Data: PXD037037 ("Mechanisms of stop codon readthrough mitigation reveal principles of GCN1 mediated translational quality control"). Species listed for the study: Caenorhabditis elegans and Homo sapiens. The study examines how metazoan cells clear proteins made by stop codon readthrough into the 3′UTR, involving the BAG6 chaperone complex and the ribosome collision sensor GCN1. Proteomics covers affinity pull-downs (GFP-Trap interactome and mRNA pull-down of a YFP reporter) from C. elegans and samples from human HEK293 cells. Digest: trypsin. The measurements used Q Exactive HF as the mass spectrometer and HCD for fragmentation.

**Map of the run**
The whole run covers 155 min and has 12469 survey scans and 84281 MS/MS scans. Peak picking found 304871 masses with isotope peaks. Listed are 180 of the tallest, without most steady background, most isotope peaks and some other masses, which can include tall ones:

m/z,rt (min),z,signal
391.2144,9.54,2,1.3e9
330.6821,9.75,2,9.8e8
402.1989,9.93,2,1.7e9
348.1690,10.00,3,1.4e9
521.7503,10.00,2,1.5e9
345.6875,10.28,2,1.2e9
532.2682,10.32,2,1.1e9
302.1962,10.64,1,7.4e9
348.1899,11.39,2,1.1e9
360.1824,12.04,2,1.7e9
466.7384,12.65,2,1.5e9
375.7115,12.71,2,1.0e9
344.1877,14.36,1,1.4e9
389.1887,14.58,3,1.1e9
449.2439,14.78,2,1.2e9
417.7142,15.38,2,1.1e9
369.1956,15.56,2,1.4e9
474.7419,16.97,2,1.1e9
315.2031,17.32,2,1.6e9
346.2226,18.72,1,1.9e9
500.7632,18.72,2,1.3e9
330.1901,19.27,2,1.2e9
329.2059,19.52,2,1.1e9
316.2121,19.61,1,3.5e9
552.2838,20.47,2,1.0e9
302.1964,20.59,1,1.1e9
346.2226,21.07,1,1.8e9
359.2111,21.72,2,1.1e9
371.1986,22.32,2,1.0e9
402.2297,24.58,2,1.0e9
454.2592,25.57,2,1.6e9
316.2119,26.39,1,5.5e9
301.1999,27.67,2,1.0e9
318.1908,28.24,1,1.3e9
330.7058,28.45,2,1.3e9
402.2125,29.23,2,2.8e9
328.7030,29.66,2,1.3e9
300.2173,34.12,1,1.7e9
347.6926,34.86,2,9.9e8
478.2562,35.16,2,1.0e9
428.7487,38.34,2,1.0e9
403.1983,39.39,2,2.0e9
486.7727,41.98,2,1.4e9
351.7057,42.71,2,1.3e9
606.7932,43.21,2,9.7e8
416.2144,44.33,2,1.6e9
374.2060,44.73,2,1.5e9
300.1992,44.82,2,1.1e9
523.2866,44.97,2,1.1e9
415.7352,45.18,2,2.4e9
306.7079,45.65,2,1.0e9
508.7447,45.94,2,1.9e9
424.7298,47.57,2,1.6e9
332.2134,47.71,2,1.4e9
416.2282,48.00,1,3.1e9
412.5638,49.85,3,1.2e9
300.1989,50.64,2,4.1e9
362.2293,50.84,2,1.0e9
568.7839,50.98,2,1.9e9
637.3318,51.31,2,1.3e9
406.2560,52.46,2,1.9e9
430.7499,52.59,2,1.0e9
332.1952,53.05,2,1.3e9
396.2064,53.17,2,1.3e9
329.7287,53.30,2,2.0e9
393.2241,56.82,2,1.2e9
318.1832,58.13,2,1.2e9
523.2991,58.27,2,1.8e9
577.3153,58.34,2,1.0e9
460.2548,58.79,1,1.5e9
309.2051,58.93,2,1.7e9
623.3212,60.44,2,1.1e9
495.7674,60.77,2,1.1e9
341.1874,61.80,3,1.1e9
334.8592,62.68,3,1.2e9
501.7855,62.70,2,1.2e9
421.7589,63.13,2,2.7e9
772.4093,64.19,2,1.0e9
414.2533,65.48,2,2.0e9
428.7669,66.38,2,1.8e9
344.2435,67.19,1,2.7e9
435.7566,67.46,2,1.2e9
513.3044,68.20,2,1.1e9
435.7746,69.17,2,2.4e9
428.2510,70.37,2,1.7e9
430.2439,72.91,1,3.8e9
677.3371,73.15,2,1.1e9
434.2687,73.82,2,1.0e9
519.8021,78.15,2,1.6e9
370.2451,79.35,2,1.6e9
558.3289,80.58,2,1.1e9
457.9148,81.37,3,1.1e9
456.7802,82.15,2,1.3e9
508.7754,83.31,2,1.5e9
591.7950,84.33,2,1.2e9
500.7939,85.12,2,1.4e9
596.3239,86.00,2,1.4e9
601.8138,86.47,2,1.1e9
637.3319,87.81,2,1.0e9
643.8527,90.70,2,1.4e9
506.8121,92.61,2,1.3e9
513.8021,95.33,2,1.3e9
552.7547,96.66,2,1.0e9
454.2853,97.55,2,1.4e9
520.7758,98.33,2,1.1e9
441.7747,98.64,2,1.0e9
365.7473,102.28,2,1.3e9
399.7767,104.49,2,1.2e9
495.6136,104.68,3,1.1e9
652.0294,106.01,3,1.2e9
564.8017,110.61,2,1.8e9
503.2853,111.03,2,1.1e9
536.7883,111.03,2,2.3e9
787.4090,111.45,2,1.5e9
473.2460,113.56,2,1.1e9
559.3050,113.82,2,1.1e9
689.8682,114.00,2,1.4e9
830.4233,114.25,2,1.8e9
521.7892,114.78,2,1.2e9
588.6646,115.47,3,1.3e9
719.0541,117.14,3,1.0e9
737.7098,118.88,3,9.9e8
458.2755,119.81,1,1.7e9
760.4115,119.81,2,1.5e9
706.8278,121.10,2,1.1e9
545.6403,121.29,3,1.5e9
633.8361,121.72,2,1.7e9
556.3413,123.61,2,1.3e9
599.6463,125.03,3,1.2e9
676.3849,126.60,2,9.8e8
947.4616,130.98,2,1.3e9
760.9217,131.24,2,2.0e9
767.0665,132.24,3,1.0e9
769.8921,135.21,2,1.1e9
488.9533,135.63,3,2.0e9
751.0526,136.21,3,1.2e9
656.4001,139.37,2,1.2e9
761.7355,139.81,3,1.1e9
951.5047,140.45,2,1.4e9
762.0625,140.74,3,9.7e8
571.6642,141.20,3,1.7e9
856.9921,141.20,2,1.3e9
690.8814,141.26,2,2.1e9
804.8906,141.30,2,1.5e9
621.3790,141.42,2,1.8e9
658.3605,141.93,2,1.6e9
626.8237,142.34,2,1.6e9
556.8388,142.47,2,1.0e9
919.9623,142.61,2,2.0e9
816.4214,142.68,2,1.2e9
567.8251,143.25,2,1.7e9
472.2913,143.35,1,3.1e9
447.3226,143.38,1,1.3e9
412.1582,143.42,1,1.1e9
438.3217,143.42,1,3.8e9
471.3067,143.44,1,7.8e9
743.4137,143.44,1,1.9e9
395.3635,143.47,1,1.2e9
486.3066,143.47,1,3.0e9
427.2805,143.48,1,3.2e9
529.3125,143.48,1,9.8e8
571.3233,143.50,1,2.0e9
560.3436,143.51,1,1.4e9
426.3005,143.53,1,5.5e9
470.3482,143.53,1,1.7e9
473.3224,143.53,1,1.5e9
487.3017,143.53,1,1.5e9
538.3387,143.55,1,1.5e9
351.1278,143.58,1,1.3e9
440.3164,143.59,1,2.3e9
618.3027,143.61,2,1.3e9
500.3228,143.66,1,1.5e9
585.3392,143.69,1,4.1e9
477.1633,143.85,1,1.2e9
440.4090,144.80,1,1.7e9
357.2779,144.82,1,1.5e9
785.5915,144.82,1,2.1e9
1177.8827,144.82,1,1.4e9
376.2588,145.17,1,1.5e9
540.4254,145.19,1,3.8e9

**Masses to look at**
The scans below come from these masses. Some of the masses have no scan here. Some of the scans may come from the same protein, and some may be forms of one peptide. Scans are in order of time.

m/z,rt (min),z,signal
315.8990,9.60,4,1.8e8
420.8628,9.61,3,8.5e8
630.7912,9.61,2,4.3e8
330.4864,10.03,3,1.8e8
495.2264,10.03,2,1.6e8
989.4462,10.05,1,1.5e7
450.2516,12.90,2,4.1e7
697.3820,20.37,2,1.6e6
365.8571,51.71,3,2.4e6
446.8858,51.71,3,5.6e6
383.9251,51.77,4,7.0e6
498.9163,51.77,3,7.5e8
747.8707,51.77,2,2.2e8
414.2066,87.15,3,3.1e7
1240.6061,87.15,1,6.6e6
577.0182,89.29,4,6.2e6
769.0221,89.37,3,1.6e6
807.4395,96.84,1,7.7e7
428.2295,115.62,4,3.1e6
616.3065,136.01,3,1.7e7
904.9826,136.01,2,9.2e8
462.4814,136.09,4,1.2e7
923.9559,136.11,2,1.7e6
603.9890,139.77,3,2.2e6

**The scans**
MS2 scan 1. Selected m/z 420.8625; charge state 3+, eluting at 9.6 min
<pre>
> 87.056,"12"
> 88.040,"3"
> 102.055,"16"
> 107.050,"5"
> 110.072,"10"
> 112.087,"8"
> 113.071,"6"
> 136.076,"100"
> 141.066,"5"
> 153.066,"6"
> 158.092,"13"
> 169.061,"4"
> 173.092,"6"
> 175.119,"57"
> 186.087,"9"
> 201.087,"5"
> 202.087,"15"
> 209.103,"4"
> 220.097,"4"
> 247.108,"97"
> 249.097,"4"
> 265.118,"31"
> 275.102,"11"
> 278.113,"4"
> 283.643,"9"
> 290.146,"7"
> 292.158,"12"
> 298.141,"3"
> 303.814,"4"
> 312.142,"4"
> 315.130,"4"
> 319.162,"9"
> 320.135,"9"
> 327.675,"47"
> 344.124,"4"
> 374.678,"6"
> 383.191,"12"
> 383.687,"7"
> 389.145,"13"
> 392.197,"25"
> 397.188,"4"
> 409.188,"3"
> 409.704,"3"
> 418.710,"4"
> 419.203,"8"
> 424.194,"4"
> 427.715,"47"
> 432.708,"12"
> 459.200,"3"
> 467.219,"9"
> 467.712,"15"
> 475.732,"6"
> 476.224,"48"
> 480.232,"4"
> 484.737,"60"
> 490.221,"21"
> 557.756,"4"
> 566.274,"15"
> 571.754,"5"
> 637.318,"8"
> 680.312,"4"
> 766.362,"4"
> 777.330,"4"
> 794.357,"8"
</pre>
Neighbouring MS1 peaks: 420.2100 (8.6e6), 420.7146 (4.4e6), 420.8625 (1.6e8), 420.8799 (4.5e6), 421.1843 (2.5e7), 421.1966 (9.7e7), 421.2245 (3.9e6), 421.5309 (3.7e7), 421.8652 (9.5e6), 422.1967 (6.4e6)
Explained peaks: y1 175.119, y2 290.146, y4 2+ 292.158, y5 2+ 327.675, y6 2+ 392.197, y7 2+ 427.715, y8 2+ 484.737, y9 2+ 566.274, y1-NH3 158.092, y4-NH3 2+ 283.643, y5-NH3 637.318, y5-NH3 2+ 319.162, y6-NH3 766.362, y6-H2O 2+ 383.191, y6-NH3 2+ 383.687, y7-H2O 2+ 418.710, y7-NH3 2+ 419.203, y8-H2O 2+ 475.732, y8-NH3 2+ 476.224, y9-NH3 2+ 557.756, b2-H2O 275.102, b3-H2O 389.145, a1 102.055, a2 265.118, int(AE-CO) 173.092, int(NA) 186.087, int(AE) 201.087, int(AH) 209.103, int(YN) 278.113, int(NAE) 315.130, int(AHRD) 480.232, N immonium 87.056, D immonium 88.040, H immonium 110.072, R-NH3 immonium 112.087, Y immonium 136.076
Candidate: EYNAEAHRDR
Confidence: secure, 99%
Other candidates: none found

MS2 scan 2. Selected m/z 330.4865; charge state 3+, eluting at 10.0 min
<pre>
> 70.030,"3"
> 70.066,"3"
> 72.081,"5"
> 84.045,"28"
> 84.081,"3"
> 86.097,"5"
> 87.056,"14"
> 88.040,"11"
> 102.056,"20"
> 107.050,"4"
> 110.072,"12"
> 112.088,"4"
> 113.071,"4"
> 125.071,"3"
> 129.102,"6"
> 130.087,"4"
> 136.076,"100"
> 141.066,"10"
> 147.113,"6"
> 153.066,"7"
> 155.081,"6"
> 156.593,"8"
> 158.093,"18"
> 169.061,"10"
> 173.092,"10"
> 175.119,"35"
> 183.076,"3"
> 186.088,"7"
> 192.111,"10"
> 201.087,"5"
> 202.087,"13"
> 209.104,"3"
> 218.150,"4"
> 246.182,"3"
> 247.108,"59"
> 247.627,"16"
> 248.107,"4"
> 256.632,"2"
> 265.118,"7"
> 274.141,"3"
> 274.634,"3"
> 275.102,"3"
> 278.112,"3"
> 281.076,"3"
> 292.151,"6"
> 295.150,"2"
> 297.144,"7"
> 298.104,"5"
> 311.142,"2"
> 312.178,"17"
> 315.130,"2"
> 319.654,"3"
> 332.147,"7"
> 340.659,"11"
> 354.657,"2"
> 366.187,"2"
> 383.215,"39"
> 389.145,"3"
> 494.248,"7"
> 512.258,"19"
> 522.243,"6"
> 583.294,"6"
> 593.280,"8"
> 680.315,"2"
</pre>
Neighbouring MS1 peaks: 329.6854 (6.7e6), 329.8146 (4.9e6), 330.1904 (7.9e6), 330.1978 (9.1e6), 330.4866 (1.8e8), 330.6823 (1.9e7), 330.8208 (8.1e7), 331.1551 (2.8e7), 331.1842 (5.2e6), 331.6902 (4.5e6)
Compared with scan 1, this peptide measures about 271.13 Da lighter. Shared peaks include scan 1's y1. Shifted by that mass, divided by the ion's charge: scan 1's y4 2+ to 156.593 (y2 2+ here), y5 2+ to 192.111 (y3 2+ here), y6 2+ to 256.632 (y4 2+ here), y7 2+ to 292.151 (y5 2+ here).
Explained peaks: y1 175.119, y2 312.178, y2 2+ 156.593, y3 383.215, y3 2+ 192.111, y4 512.258, y4 2+ 256.632, y5 583.294, y5 2+ 292.151, y1-NH3 158.093, y2-NH3 295.150, y3-NH3 366.187, y4-H2O 494.248, y4-H2O 2+ 247.627, y6-NH3 680.315, y6-NH3 2+ 340.659, b2-H2O 275.102, b3-H2O 389.145, a1 102.056, a2 265.118, int(AE-CO) 173.092, int(AE-H2O) 183.076, int(NA) 186.088, int(AE) 201.087, int(AH) 209.104, int(YN) 278.112, int(NAE) 315.130, E-H2O immonium 84.045, N immonium 87.056, H immonium 110.072, R-NH3 immonium 112.088, Y immonium 136.076
Candidate: EYNAEAHR
Confidence: secure, 99%
Other candidates: none found

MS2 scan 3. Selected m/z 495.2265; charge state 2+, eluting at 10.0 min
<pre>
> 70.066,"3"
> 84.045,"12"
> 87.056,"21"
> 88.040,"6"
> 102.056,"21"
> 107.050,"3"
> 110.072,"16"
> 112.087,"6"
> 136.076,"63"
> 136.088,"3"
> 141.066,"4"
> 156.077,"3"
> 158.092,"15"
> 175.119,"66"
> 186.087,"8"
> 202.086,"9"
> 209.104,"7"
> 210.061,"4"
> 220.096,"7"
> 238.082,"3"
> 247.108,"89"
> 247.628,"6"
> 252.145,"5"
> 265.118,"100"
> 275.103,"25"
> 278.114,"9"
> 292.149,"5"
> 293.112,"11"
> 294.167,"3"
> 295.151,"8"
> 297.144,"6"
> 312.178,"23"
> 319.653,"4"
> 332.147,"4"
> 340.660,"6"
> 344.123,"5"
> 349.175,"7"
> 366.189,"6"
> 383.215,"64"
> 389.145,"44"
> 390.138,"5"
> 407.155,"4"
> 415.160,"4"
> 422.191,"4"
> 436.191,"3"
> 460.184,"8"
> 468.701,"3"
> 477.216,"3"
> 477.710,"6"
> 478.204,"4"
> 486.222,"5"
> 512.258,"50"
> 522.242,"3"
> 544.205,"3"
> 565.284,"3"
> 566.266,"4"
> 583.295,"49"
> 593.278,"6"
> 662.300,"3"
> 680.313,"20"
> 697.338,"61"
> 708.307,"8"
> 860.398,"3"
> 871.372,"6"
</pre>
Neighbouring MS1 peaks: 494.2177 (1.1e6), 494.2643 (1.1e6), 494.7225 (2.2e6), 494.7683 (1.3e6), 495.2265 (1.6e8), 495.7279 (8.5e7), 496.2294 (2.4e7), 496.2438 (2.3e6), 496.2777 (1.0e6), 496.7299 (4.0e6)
The same neutral mass as scan 2, at another charge and at about the same time. Shared peaks include that scan's y1, y2, y3, y4, y5 and y5 2+.
Explained peaks: y1 175.119, y2 312.178, y3 383.215, y4 512.258, y5 583.295, y5 2+ 292.149, y6 697.338, y6 2+ 349.175, y7 860.398, b2 293.112, b3 407.155, y1-NH3 158.092, y2-H2O 294.167, y2-NH3 295.151, y3-NH3 366.189, y4-H2O 2+ 247.628, y5-H2O 565.284, y5-NH3 566.266, y6-NH3 680.313, y6-NH3 2+ 340.660, y7-NH3 2+ 422.191, b2-H2O 275.103, b3-H2O 389.145, b4-H2O 460.184, a1 102.056, a2 265.118, p-H2O 2+ 486.222, int(NA) 186.087, int(AH) 209.104, int(YN) 278.114, E-H2O immonium 84.045, N immonium 87.056, H immonium 110.072, R-NH3 immonium 112.087, Y immonium 136.076
Candidate: EYNAEAHR
Confidence: secure, 99%
Other candidates: none found

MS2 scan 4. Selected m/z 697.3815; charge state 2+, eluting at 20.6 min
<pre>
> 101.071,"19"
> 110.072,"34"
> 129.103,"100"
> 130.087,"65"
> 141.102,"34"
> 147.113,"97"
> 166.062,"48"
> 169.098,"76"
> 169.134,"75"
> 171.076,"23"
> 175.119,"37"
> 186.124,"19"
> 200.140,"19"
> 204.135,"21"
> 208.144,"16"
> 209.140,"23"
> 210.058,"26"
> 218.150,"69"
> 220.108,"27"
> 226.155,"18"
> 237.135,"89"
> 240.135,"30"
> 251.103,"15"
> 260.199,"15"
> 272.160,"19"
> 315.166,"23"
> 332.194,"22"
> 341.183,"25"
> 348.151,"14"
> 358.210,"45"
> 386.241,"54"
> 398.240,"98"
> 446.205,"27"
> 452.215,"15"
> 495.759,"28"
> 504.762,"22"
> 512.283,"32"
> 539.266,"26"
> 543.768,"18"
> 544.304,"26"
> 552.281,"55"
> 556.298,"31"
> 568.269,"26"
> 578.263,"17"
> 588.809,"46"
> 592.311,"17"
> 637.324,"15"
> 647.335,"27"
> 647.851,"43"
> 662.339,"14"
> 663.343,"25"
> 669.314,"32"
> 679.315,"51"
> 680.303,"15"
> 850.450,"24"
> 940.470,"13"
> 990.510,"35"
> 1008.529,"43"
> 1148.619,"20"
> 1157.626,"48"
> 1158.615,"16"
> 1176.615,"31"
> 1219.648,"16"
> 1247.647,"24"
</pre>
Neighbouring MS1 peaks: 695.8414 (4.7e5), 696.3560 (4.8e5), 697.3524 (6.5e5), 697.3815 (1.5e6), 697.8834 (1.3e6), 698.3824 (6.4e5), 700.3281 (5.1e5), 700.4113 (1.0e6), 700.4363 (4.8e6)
Explained peaks: y1 147.113, y2 218.150, y4 386.241, y6 544.304, y12 1157.626, y13 2+ 647.851, b2 237.135, b8 850.450, b10 1008.529, b10 2+ 504.762, b12 1176.615, b12 2+ 588.809, b13 1247.647, y1-H2O 129.103, y1-NH3 130.087, y2-H2O 200.140, y3-NH3 272.160, b10-H2O 990.510, b10-H2O 2+ 495.759, b12-H2O 1158.615, a2 209.140, a12 1148.619, a13 1219.648, int(PAA) 240.135, H immonium 110.072
Candidate: VHSAIRADASPAAK
Confidence: probable, 90%
Other candidates: none found

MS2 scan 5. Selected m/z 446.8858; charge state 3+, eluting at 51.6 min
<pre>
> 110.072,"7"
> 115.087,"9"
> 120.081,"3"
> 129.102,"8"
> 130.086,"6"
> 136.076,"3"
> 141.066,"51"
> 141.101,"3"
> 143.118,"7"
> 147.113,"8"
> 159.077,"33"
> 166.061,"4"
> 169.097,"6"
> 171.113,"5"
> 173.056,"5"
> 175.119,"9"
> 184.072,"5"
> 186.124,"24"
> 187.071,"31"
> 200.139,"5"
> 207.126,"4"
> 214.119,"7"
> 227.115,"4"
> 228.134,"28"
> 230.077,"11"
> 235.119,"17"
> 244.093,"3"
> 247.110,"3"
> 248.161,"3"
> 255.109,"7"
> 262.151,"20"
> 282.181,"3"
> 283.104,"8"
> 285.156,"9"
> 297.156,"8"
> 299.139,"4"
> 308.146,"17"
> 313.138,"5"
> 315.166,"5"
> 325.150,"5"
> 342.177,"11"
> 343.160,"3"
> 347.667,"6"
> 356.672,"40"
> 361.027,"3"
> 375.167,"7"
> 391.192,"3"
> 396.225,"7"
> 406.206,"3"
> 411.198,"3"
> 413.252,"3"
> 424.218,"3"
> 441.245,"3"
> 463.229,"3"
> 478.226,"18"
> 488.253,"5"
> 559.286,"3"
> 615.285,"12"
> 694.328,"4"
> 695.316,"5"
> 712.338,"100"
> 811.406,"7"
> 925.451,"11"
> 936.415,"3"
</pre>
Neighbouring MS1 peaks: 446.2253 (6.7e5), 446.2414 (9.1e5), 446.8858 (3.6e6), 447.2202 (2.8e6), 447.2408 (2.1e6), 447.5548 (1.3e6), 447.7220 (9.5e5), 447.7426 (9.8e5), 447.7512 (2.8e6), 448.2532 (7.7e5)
Explained peaks: y1 175.119, y2 262.151, y3 391.192, y4 478.226, y5 615.285, y5 2+ 308.146, y6 712.338, y6 2+ 356.672, y7 811.406, y7 2+ 406.206, y8 925.451, y8 2+ 463.229, b2 187.071, b3 244.093, y5-H2O 2+ 299.139, y6-H2O 694.328, y6-NH3 695.316, y6-H2O 2+ 347.667, b4-H2O 283.104, a2 159.077, int(GI-CO) 143.118, int(GI) 171.113, int(DG) 173.056, int(NV-CO) 186.124, int(IN-CO) 200.139, int(PH-CO) 207.126, int(NV) 214.119, int(IN) 228.134, int(DGG) 230.077, int(PH) 235.119, int(GIN) 285.156, int(GGIN) 342.177, int(DGGI) 343.160, H immonium 110.072
Candidate: ADGGINVPHSESR
Confidence: secure, 99%
Other candidates: none found

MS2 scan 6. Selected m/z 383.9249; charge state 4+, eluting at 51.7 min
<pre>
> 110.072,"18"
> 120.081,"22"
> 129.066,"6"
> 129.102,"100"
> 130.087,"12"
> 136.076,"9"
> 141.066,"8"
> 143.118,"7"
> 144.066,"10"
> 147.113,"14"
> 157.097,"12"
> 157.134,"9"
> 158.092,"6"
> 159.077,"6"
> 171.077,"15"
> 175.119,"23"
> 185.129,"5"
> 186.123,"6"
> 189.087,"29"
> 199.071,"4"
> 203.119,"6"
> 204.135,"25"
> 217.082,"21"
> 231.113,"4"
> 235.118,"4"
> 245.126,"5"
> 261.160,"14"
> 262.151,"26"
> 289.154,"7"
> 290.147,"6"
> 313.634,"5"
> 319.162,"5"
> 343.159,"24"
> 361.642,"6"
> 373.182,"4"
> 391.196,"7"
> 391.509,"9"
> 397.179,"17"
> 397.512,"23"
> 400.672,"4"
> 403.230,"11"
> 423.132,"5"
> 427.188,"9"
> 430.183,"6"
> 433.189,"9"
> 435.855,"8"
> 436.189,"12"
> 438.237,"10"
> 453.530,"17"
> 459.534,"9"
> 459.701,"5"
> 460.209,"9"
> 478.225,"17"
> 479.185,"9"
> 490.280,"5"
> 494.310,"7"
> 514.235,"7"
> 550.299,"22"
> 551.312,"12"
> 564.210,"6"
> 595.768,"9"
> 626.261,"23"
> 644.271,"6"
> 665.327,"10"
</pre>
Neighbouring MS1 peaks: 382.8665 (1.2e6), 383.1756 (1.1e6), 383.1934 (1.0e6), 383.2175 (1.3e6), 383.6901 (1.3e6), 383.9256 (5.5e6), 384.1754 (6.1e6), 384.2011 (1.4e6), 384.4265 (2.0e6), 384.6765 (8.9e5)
Explained peaks: nothing assigned
Candidate: none found

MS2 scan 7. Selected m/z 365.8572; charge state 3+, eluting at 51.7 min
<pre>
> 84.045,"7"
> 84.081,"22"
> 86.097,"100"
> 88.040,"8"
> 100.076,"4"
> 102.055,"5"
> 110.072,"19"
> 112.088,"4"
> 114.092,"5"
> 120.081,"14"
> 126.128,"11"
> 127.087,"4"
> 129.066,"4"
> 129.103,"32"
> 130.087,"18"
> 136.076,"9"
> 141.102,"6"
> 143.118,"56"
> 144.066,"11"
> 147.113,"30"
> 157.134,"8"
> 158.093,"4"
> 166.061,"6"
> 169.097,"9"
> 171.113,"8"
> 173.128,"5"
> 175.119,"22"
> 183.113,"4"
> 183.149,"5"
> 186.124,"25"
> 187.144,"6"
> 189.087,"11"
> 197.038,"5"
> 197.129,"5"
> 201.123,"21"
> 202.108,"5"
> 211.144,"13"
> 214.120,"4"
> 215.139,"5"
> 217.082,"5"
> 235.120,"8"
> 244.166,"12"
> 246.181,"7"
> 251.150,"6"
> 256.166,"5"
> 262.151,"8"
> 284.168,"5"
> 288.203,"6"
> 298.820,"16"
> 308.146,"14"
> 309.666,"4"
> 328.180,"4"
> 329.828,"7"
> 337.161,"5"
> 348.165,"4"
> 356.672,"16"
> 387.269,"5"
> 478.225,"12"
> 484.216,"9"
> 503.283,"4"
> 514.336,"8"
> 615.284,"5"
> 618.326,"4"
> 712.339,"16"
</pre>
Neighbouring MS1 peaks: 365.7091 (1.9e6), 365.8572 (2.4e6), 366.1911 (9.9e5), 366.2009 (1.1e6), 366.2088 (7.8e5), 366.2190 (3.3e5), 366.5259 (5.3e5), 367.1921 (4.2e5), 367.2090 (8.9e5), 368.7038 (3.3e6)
Against scan 5, the neutral mass is about 243.09 Da lighter. The two peak together, so the shorter may have broken off the longer in the ion source. Recurring here: scan 5's y1, y2, y4, y5, y5 2+, y6 and y6 2+.
Explained peaks: y1 175.119, y2 262.151, y4 478.225, y5 615.284, y5 2+ 308.146, y6 712.339, y6 2+ 356.672, b2 171.113, y1-NH3 158.093, a2 143.118, E-H2O immonium 84.045, L/I immonium 86.097, E immonium 102.055, H immonium 110.072, R-NH3 immonium 112.088
Candidate: GINVPHSESR
Confidence: secure, 99%
Other candidates: none found

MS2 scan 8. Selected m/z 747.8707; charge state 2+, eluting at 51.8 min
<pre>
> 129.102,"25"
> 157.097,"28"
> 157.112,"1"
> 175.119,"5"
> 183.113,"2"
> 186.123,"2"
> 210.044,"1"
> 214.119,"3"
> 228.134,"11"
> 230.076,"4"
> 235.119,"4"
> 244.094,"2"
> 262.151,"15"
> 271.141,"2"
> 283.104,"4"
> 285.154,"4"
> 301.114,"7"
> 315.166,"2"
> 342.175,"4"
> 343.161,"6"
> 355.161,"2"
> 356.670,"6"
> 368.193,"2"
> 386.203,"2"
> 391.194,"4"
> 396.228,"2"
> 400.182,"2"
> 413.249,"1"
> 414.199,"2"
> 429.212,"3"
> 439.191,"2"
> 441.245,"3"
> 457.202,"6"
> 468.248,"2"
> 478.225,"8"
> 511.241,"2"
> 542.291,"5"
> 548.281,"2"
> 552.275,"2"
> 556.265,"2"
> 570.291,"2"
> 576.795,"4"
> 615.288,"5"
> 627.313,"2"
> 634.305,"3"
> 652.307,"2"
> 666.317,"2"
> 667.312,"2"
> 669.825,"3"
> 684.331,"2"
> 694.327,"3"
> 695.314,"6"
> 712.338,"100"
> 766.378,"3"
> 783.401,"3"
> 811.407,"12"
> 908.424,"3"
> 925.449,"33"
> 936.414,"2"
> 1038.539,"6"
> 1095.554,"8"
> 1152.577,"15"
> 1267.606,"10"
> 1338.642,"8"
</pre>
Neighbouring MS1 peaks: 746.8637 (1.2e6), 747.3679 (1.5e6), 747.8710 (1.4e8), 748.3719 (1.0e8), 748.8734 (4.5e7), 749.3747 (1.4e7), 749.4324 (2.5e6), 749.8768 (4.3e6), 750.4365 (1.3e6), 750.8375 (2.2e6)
Against scan 5, the neutral mass is about 156.09 Da heavier. Shared peaks include that scan's y1, y2, y3, y4, y5, y6, y7 and y8. Moved by the same mass: that scan's b2 to 343.161 (b4 here), b3 to 400.182 (b5 here).
Explained peaks: y1 175.119, y2 262.151, y3 391.194, y4 478.225, y5 615.288, y6 712.338, y7 811.407, y8 925.449, y9 1038.539, y10 1095.554, y10 2+ 548.281, y11 1152.577, y11 2+ 576.795, y12 1267.606, y12 2+ 634.305, y13 1338.642, y13 2+ 669.825, b2 157.097, b3 228.134, b4 343.161, b5 400.182, b6 457.202, b7 570.291, b8 684.331, b9 783.401, y6-H2O 694.327, y6-NH3 695.314, y8-NH3 908.424, b6-H2O 439.191, b7-H2O 552.275, b8-H2O 666.317, b8-NH3 667.312, b9-NH3 766.378, a2 129.102, a4 315.166, a6 429.212, a7 542.291, int(NV-CO) 186.123, int(NV) 214.119, int(DGG) 230.076, int(PH) 235.119, int(ADG) 244.094, int(GIN) 285.154, int(ADGG) 301.114, int(GGIN) 342.175
Candidate: GVADGGINVPHSESR
Confidence: secure, 99%
Other candidates: none found

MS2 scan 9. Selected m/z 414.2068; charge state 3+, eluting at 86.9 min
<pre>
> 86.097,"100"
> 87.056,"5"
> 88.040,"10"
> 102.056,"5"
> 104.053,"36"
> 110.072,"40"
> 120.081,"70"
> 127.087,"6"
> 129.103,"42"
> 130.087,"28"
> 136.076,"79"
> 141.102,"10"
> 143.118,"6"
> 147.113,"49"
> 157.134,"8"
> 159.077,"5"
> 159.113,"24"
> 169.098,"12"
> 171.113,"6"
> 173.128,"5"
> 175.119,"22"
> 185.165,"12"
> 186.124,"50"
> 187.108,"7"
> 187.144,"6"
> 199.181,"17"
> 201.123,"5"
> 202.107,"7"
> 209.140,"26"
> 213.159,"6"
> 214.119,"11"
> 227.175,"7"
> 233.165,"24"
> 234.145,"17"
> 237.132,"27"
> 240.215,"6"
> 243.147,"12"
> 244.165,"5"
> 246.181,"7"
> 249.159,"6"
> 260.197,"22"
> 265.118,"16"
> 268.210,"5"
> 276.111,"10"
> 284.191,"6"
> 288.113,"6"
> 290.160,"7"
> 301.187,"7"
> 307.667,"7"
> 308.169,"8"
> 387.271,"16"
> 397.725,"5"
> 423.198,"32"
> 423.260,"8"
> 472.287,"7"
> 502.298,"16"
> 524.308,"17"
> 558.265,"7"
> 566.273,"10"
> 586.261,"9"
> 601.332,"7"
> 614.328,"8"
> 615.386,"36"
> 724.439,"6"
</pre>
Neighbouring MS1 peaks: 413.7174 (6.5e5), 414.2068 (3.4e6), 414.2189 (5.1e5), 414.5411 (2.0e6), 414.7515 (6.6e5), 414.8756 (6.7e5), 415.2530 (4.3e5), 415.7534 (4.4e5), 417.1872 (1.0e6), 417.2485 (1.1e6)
Explained peaks: y1 147.113, y2 260.197, y3 423.260, y4 524.308, b2 237.132, b3 308.169, b4 423.198, b5 586.261, y1-H2O 129.103, y1-NH3 130.087, b3-H2O 290.160, a2 209.140, a5 558.265, int(VA-CO) 143.118, int(VA) 171.113, int(TY) 265.118, L/I immonium 86.097, D immonium 88.040, M immonium 104.053, H immonium 110.072, Y immonium 136.076
Candidate: HVADYMTYLK
Confidence: secure, 99%
Other candidates: none found

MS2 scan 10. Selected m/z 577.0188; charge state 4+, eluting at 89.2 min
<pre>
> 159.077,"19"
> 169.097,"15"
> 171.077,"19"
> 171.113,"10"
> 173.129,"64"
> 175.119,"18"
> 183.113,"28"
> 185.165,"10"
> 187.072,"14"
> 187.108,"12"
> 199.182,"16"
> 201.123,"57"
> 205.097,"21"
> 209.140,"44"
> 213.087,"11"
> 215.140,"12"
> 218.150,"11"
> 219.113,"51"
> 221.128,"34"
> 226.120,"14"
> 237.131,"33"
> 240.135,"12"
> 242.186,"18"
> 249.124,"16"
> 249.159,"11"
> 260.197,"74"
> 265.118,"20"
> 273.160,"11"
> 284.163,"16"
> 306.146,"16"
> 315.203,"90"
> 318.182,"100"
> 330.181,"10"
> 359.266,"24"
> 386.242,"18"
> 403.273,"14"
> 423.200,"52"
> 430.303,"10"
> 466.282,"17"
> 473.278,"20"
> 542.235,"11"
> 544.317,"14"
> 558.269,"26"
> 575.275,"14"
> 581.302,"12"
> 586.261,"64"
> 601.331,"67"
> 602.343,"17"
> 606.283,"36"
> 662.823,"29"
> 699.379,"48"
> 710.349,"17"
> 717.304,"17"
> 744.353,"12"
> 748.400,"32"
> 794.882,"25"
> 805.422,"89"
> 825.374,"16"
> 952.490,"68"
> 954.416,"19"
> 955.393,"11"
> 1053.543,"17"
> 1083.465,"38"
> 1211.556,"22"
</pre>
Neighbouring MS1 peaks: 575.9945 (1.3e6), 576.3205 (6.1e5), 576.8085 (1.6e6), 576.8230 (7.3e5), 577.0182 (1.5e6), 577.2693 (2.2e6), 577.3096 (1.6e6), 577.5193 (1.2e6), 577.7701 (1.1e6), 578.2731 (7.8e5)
Relative to scan 9, the neutral mass is about 1064.45 Da heavier. The peaks in common include scan 9's b2, b4 and b5. Moved by the same mass: scan 9's y1 to 1211.556 (y9 here).
Explained peaks: y3 466.282, y4 581.302, y5 710.349, y6 825.374, y7 954.416, y8 1083.465, y8 2+ 542.235, y9 1211.556, y9 2+ 606.283, y10 2+ 662.823, y11 2+ 744.353, y12 2+ 794.882, b2 237.131, b4 423.200, b5 586.261, b6 717.304, a2 209.140, a5 558.269
Candidate: HVADYMTYLKEEDEDRYK
Confidence: secure, 99%
Other candidates: none found
Another precursor seems to contribute: VTFGFGASAPAK [z=2] - b2 201.123, y2 218.150, y3 315.203, y4 386.242, y7 601.331, y8 748.400, y9 805.422, y10 952.490, y11 1053.543

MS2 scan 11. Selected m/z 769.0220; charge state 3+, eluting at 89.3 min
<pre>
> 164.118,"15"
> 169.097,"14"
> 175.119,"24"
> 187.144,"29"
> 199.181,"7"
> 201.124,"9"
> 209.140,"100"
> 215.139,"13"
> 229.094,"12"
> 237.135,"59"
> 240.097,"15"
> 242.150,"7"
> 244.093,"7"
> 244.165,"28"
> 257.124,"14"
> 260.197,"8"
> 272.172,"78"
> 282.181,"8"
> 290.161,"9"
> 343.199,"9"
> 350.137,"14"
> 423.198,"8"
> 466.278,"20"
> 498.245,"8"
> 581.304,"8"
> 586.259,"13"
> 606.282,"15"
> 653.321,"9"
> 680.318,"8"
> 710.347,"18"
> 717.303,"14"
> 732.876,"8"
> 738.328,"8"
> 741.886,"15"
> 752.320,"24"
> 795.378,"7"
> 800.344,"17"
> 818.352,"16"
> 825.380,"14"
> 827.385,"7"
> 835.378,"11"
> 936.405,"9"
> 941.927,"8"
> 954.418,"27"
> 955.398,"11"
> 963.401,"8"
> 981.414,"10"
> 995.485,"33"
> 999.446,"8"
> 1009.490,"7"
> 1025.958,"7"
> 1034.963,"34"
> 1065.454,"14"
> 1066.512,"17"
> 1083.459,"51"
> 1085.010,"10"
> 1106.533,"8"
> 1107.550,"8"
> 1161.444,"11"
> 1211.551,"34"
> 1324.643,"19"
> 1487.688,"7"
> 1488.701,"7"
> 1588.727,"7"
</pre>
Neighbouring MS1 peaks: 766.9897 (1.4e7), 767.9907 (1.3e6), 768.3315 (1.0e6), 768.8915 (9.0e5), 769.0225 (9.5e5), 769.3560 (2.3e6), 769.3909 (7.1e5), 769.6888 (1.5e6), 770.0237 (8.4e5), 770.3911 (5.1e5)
The same neutral mass as scan 10, in a different charge state and at about the same time. Recurring here: that scan's y3, y4, y5, y6, y7, y8, y9 and y9 2+.
Explained peaks: y3 466.278, y4 581.304, y5 710.347, y6 825.380, y7 954.418, y8 1083.459, y9 1211.551, y9 2+ 606.282, y10 1324.643, y11 1487.688, y14 2+ 941.927, y15 2+ 999.446, y16 2+ 1034.963, b2 237.135, b4 423.198, b5 586.259, b6 717.303, b7 818.352, b8 981.414, y7-H2O 936.405, y8-H2O 1065.454, y16-H2O 2+ 1025.958, b3-H2O 290.161, b7-H2O 800.344, b8-H2O 963.401, a2 209.140, int(ADY) 350.137, y11 isotope 1488.701
Candidate: HVADYMTYLKEEDEDRYK
Confidence: secure, 99%
Other candidates: none found

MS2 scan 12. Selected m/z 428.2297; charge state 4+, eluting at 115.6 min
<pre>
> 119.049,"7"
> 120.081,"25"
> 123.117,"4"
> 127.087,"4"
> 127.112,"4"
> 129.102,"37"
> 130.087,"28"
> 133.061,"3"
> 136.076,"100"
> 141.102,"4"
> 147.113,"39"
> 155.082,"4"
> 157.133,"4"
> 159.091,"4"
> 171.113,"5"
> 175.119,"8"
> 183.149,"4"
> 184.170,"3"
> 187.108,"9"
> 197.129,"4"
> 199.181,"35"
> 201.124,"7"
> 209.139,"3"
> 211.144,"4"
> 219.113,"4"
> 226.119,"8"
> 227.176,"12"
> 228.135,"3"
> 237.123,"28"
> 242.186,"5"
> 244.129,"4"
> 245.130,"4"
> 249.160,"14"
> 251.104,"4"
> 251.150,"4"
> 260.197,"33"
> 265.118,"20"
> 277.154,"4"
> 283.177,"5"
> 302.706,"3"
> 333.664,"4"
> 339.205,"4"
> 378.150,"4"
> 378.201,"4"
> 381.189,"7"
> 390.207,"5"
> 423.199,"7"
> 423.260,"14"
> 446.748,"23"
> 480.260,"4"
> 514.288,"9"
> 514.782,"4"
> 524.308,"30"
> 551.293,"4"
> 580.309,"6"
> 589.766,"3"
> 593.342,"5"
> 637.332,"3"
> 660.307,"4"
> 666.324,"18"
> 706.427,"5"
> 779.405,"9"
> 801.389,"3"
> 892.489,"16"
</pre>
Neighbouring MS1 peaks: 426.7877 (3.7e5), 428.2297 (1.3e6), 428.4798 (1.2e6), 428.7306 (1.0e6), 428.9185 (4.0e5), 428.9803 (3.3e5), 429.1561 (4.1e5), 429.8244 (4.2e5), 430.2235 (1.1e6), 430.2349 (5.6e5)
Relative to scan 9, the neutral mass is about 469.29 Da heavier. Shared peaks include scan 9's y1, y2, y3 and y4. Moved by the same mass: that scan's b2 to 706.427 (b6 here), b4 to 892.489 (b8 here).
Explained peaks: y1 147.113, y2 260.197, y3 423.260, y4 524.308, b2 227.176, b6 706.427, b8 892.489, b8 2+ 446.748, y1-H2O 129.102, y1-NH3 130.087, y2-H2O 242.186, y5-H2O 637.332, y6-NH3 801.389, a2 199.181, int(LG) 171.113, int(TY-CO) 237.123, int(GK[Carboxymethyl]) 244.129, int(YL-CO) 249.160, int(TY) 265.118, int(YL) 277.154, int(TYL) 378.201, int(GK[Carboxymethyl]H) 381.189, int(HVAD) 423.199, int(GK[Carboxymethyl]HV) 480.260, Y immonium 136.076
Candidate: ILGK[Carboxymethyl]HVADYMTYLK
Confidence: favoured, 70%
Other candidates: none found

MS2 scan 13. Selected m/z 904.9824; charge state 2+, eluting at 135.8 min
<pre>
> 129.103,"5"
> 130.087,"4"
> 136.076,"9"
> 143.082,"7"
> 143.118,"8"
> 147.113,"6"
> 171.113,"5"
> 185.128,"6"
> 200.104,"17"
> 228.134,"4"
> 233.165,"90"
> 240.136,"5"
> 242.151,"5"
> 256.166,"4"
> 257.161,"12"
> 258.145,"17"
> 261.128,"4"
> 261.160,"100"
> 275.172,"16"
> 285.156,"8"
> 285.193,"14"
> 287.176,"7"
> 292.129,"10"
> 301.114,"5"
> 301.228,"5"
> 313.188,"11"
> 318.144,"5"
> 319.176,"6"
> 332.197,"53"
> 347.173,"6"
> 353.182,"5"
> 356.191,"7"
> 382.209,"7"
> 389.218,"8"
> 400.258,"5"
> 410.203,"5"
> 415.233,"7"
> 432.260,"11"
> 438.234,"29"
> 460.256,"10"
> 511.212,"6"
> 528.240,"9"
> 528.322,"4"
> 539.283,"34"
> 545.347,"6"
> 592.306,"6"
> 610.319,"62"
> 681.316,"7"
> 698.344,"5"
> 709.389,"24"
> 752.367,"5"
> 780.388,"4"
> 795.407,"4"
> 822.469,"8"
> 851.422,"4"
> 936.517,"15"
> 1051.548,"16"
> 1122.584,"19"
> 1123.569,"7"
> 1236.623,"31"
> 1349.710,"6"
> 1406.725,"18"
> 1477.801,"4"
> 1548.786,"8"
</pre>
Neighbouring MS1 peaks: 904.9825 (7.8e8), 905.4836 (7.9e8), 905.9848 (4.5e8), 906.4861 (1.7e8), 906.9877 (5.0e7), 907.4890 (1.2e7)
Explained peaks: y1 147.113, y2 275.172, y3 438.234, y4 539.283, y5 610.319, y6 709.389, y7 822.469, y8 936.517, y9 1051.548, y10 1122.584, y11 1236.623, y12 1349.710, y13 1406.725, b2 261.160, b3 332.197, b5 460.256, y1-H2O 129.103, y1-NH3 130.087, y2-H2O 257.161, y2-NH3 258.145, y5-H2O 592.306, a2 233.165, a5 432.260, int(AA) 143.082, int(GL-CO) 143.118, int(GL) 171.113, int(LA) 185.128, int(AAG) 200.104, int(LN) 228.134, int(AGL) 242.151, int(LAA) 256.166, int(GLN) 285.156, int(YQ) 292.129, int(NAD) 301.114, int(LAAG) 313.188, int(AGLN) 356.191, Y immonium 136.076
Candidate: FLAAGLNADNLVATYQK
Confidence: secure, 99%
Other candidates: none found

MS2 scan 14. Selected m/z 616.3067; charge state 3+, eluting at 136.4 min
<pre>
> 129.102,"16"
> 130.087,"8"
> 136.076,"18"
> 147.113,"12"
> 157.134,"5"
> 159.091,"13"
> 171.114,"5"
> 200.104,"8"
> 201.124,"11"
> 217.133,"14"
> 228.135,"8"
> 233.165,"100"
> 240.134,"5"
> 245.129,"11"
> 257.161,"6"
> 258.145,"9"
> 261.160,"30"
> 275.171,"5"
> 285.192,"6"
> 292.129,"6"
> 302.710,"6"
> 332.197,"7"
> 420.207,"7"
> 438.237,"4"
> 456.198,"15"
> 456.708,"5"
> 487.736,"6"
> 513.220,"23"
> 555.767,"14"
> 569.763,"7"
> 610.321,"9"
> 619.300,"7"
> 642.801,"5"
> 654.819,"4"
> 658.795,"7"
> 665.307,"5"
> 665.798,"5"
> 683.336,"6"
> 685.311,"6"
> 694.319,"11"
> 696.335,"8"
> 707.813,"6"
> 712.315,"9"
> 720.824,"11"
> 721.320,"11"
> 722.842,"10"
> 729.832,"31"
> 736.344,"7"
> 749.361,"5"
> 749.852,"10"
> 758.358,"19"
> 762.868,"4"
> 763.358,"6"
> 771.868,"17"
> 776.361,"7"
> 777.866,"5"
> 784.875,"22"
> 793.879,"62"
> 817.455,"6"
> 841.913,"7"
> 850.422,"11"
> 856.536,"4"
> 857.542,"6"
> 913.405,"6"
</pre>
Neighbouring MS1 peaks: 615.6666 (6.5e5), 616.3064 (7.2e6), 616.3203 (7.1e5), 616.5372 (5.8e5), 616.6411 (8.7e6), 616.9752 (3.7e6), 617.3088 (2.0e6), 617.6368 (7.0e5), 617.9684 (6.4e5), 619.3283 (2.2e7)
Relative to scan 13, the neutral mass is about 37.95 Da heavier. Recurring here: scan 13's b2, b3, y1, y2, y3 and y5.
Explained peaks: y1 147.113, y2 275.171, y3 438.237, y5 610.321, y13 2+ 722.842, y14 2+ 758.358, y15 2+ 793.879, y16 2+ 850.422, b2 261.160, b3 332.197, y1-H2O 129.102, y1-NH3 130.087, y2-H2O 257.161, y2-NH3 258.145, y14-H2O 2+ 749.361, y14-NH3 2+ 749.852, y15-H2O 2+ 784.875, y16-NH3 2+ 841.913, a2 233.165, int(GL) 171.114, int(AAG) 200.104, int(LN) 228.135, int(YQ) 292.129, Y immonium 136.076
Candidate: FLAAGLNADNLVATYQK and a calcium ion in place of two protons (+37.947 Da), position not fixed by the fragments
Confidence: probable, 90%
Other candidates: none found

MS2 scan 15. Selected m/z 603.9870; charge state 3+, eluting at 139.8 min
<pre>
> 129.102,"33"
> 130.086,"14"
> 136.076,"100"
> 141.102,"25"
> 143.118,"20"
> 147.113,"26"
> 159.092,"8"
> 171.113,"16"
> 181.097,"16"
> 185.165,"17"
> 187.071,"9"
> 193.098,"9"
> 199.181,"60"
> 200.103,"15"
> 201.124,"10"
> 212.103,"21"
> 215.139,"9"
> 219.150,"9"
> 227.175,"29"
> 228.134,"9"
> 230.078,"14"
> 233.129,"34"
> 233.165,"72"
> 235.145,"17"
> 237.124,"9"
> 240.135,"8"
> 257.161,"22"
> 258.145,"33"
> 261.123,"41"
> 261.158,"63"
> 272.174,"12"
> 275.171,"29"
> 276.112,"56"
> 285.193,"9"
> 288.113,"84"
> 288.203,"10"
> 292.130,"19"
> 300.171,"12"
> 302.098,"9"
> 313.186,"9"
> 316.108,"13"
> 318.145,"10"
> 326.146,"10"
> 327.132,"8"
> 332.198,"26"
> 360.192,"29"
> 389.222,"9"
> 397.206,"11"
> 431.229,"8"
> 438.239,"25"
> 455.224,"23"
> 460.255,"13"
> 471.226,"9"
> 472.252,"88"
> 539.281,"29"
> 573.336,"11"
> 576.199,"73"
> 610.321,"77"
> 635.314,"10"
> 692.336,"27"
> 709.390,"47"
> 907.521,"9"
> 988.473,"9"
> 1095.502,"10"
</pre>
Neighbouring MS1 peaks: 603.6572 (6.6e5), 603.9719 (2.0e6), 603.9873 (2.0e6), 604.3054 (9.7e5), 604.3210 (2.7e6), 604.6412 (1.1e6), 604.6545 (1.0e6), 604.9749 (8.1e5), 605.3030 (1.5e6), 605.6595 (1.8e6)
Relative to scan 13, this peptide measures about 0.99 Da heavier. Recurring here: scan 13's b3, b5, y1, y2, y3, y4, y5 and y6.
Explained peaks: y1 147.113, y2 275.171, y3 438.239, y4 539.281, y5 610.321, y6 709.390, b2 261.158, b3 332.198, b5 460.255, b6 573.336, b10 988.473, y1-H2O 129.102, y1-NH3 130.086, y2-H2O 257.161, y2-NH3 258.145, a2 233.165, int(AAG) 200.103, int(N[Deamidated]AD) 302.098, int(LAAG) 313.186, Y immonium 136.076
Candidate: FLAAGLN[Deamidated]ADNLVATYQK
Confidence: uncertain, 60%
Other candidates: FLAAGLNADN[Deamidated]LVATYQK (outside chance, 35%)
Localization is not certain.

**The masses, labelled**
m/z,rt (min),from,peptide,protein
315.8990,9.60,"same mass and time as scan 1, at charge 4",EYNAEAHRDR,rpl-5
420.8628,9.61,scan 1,EYNAEAHRDR,rpl-5
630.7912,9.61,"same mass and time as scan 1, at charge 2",EYNAEAHRDR,rpl-5
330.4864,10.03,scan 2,EYNAEAHR,rpl-5
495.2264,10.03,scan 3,EYNAEAHR,rpl-5
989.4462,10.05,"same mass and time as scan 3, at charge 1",EYNAEAHR,rpl-5
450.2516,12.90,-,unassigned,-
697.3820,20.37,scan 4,VHSAIRADASPAAK,rpl-5
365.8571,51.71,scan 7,GINVPHSESR,rpl-5
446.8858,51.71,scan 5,ADGGINVPHSESR,rpl-5
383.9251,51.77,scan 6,unassigned,-
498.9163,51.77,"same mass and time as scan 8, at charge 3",GVADGGINVPHSESR,rpl-5
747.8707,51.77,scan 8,GVADGGINVPHSESR,rpl-5
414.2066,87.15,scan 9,HVADYMTYLK,rpl-5
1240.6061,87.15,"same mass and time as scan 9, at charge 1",HVADYMTYLK,rpl-5
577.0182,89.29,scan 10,HVADYMTYLKEEDEDRYK,rpl-5
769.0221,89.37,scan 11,HVADYMTYLKEEDEDRYK,rpl-5
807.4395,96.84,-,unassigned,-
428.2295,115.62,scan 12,ILGK[Carboxymethyl]HVADYMTYLK (uncertain),"rpl-5, if the peptide is right"
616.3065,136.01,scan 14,"FLAAGLNADNLVATYQK and a calcium ion in place of two protons (+37.947 Da), position not fixed by the fragments",rpl-5
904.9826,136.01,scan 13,FLAAGLNADNLVATYQK,rpl-5
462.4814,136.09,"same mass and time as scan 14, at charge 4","FLAAGLNADNLVATYQK plus a calcium ion in place of two protons (+37.947 Da), site not determined",rpl-5
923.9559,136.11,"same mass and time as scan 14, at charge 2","FLAAGLNADNLVATYQK and a calcium ion in place of two protons (+37.947 Da), position not fixed by the fragments",rpl-5
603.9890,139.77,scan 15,FLAAGLN[Deamidated]ADNLVATYQK (site uncertain),rpl-5

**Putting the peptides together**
- Scans 1, 2, 3, 4, 5, 7, 8, 9, 10, 11, 13, 14 and 15: 9 peptides of Large ribosomal subunit protein uL18 (rpl-5, P49405). These scans cover residues 164-178, 188-197, 202-219 and 225-255 of its 293 residues. Scan 12 may belong here too.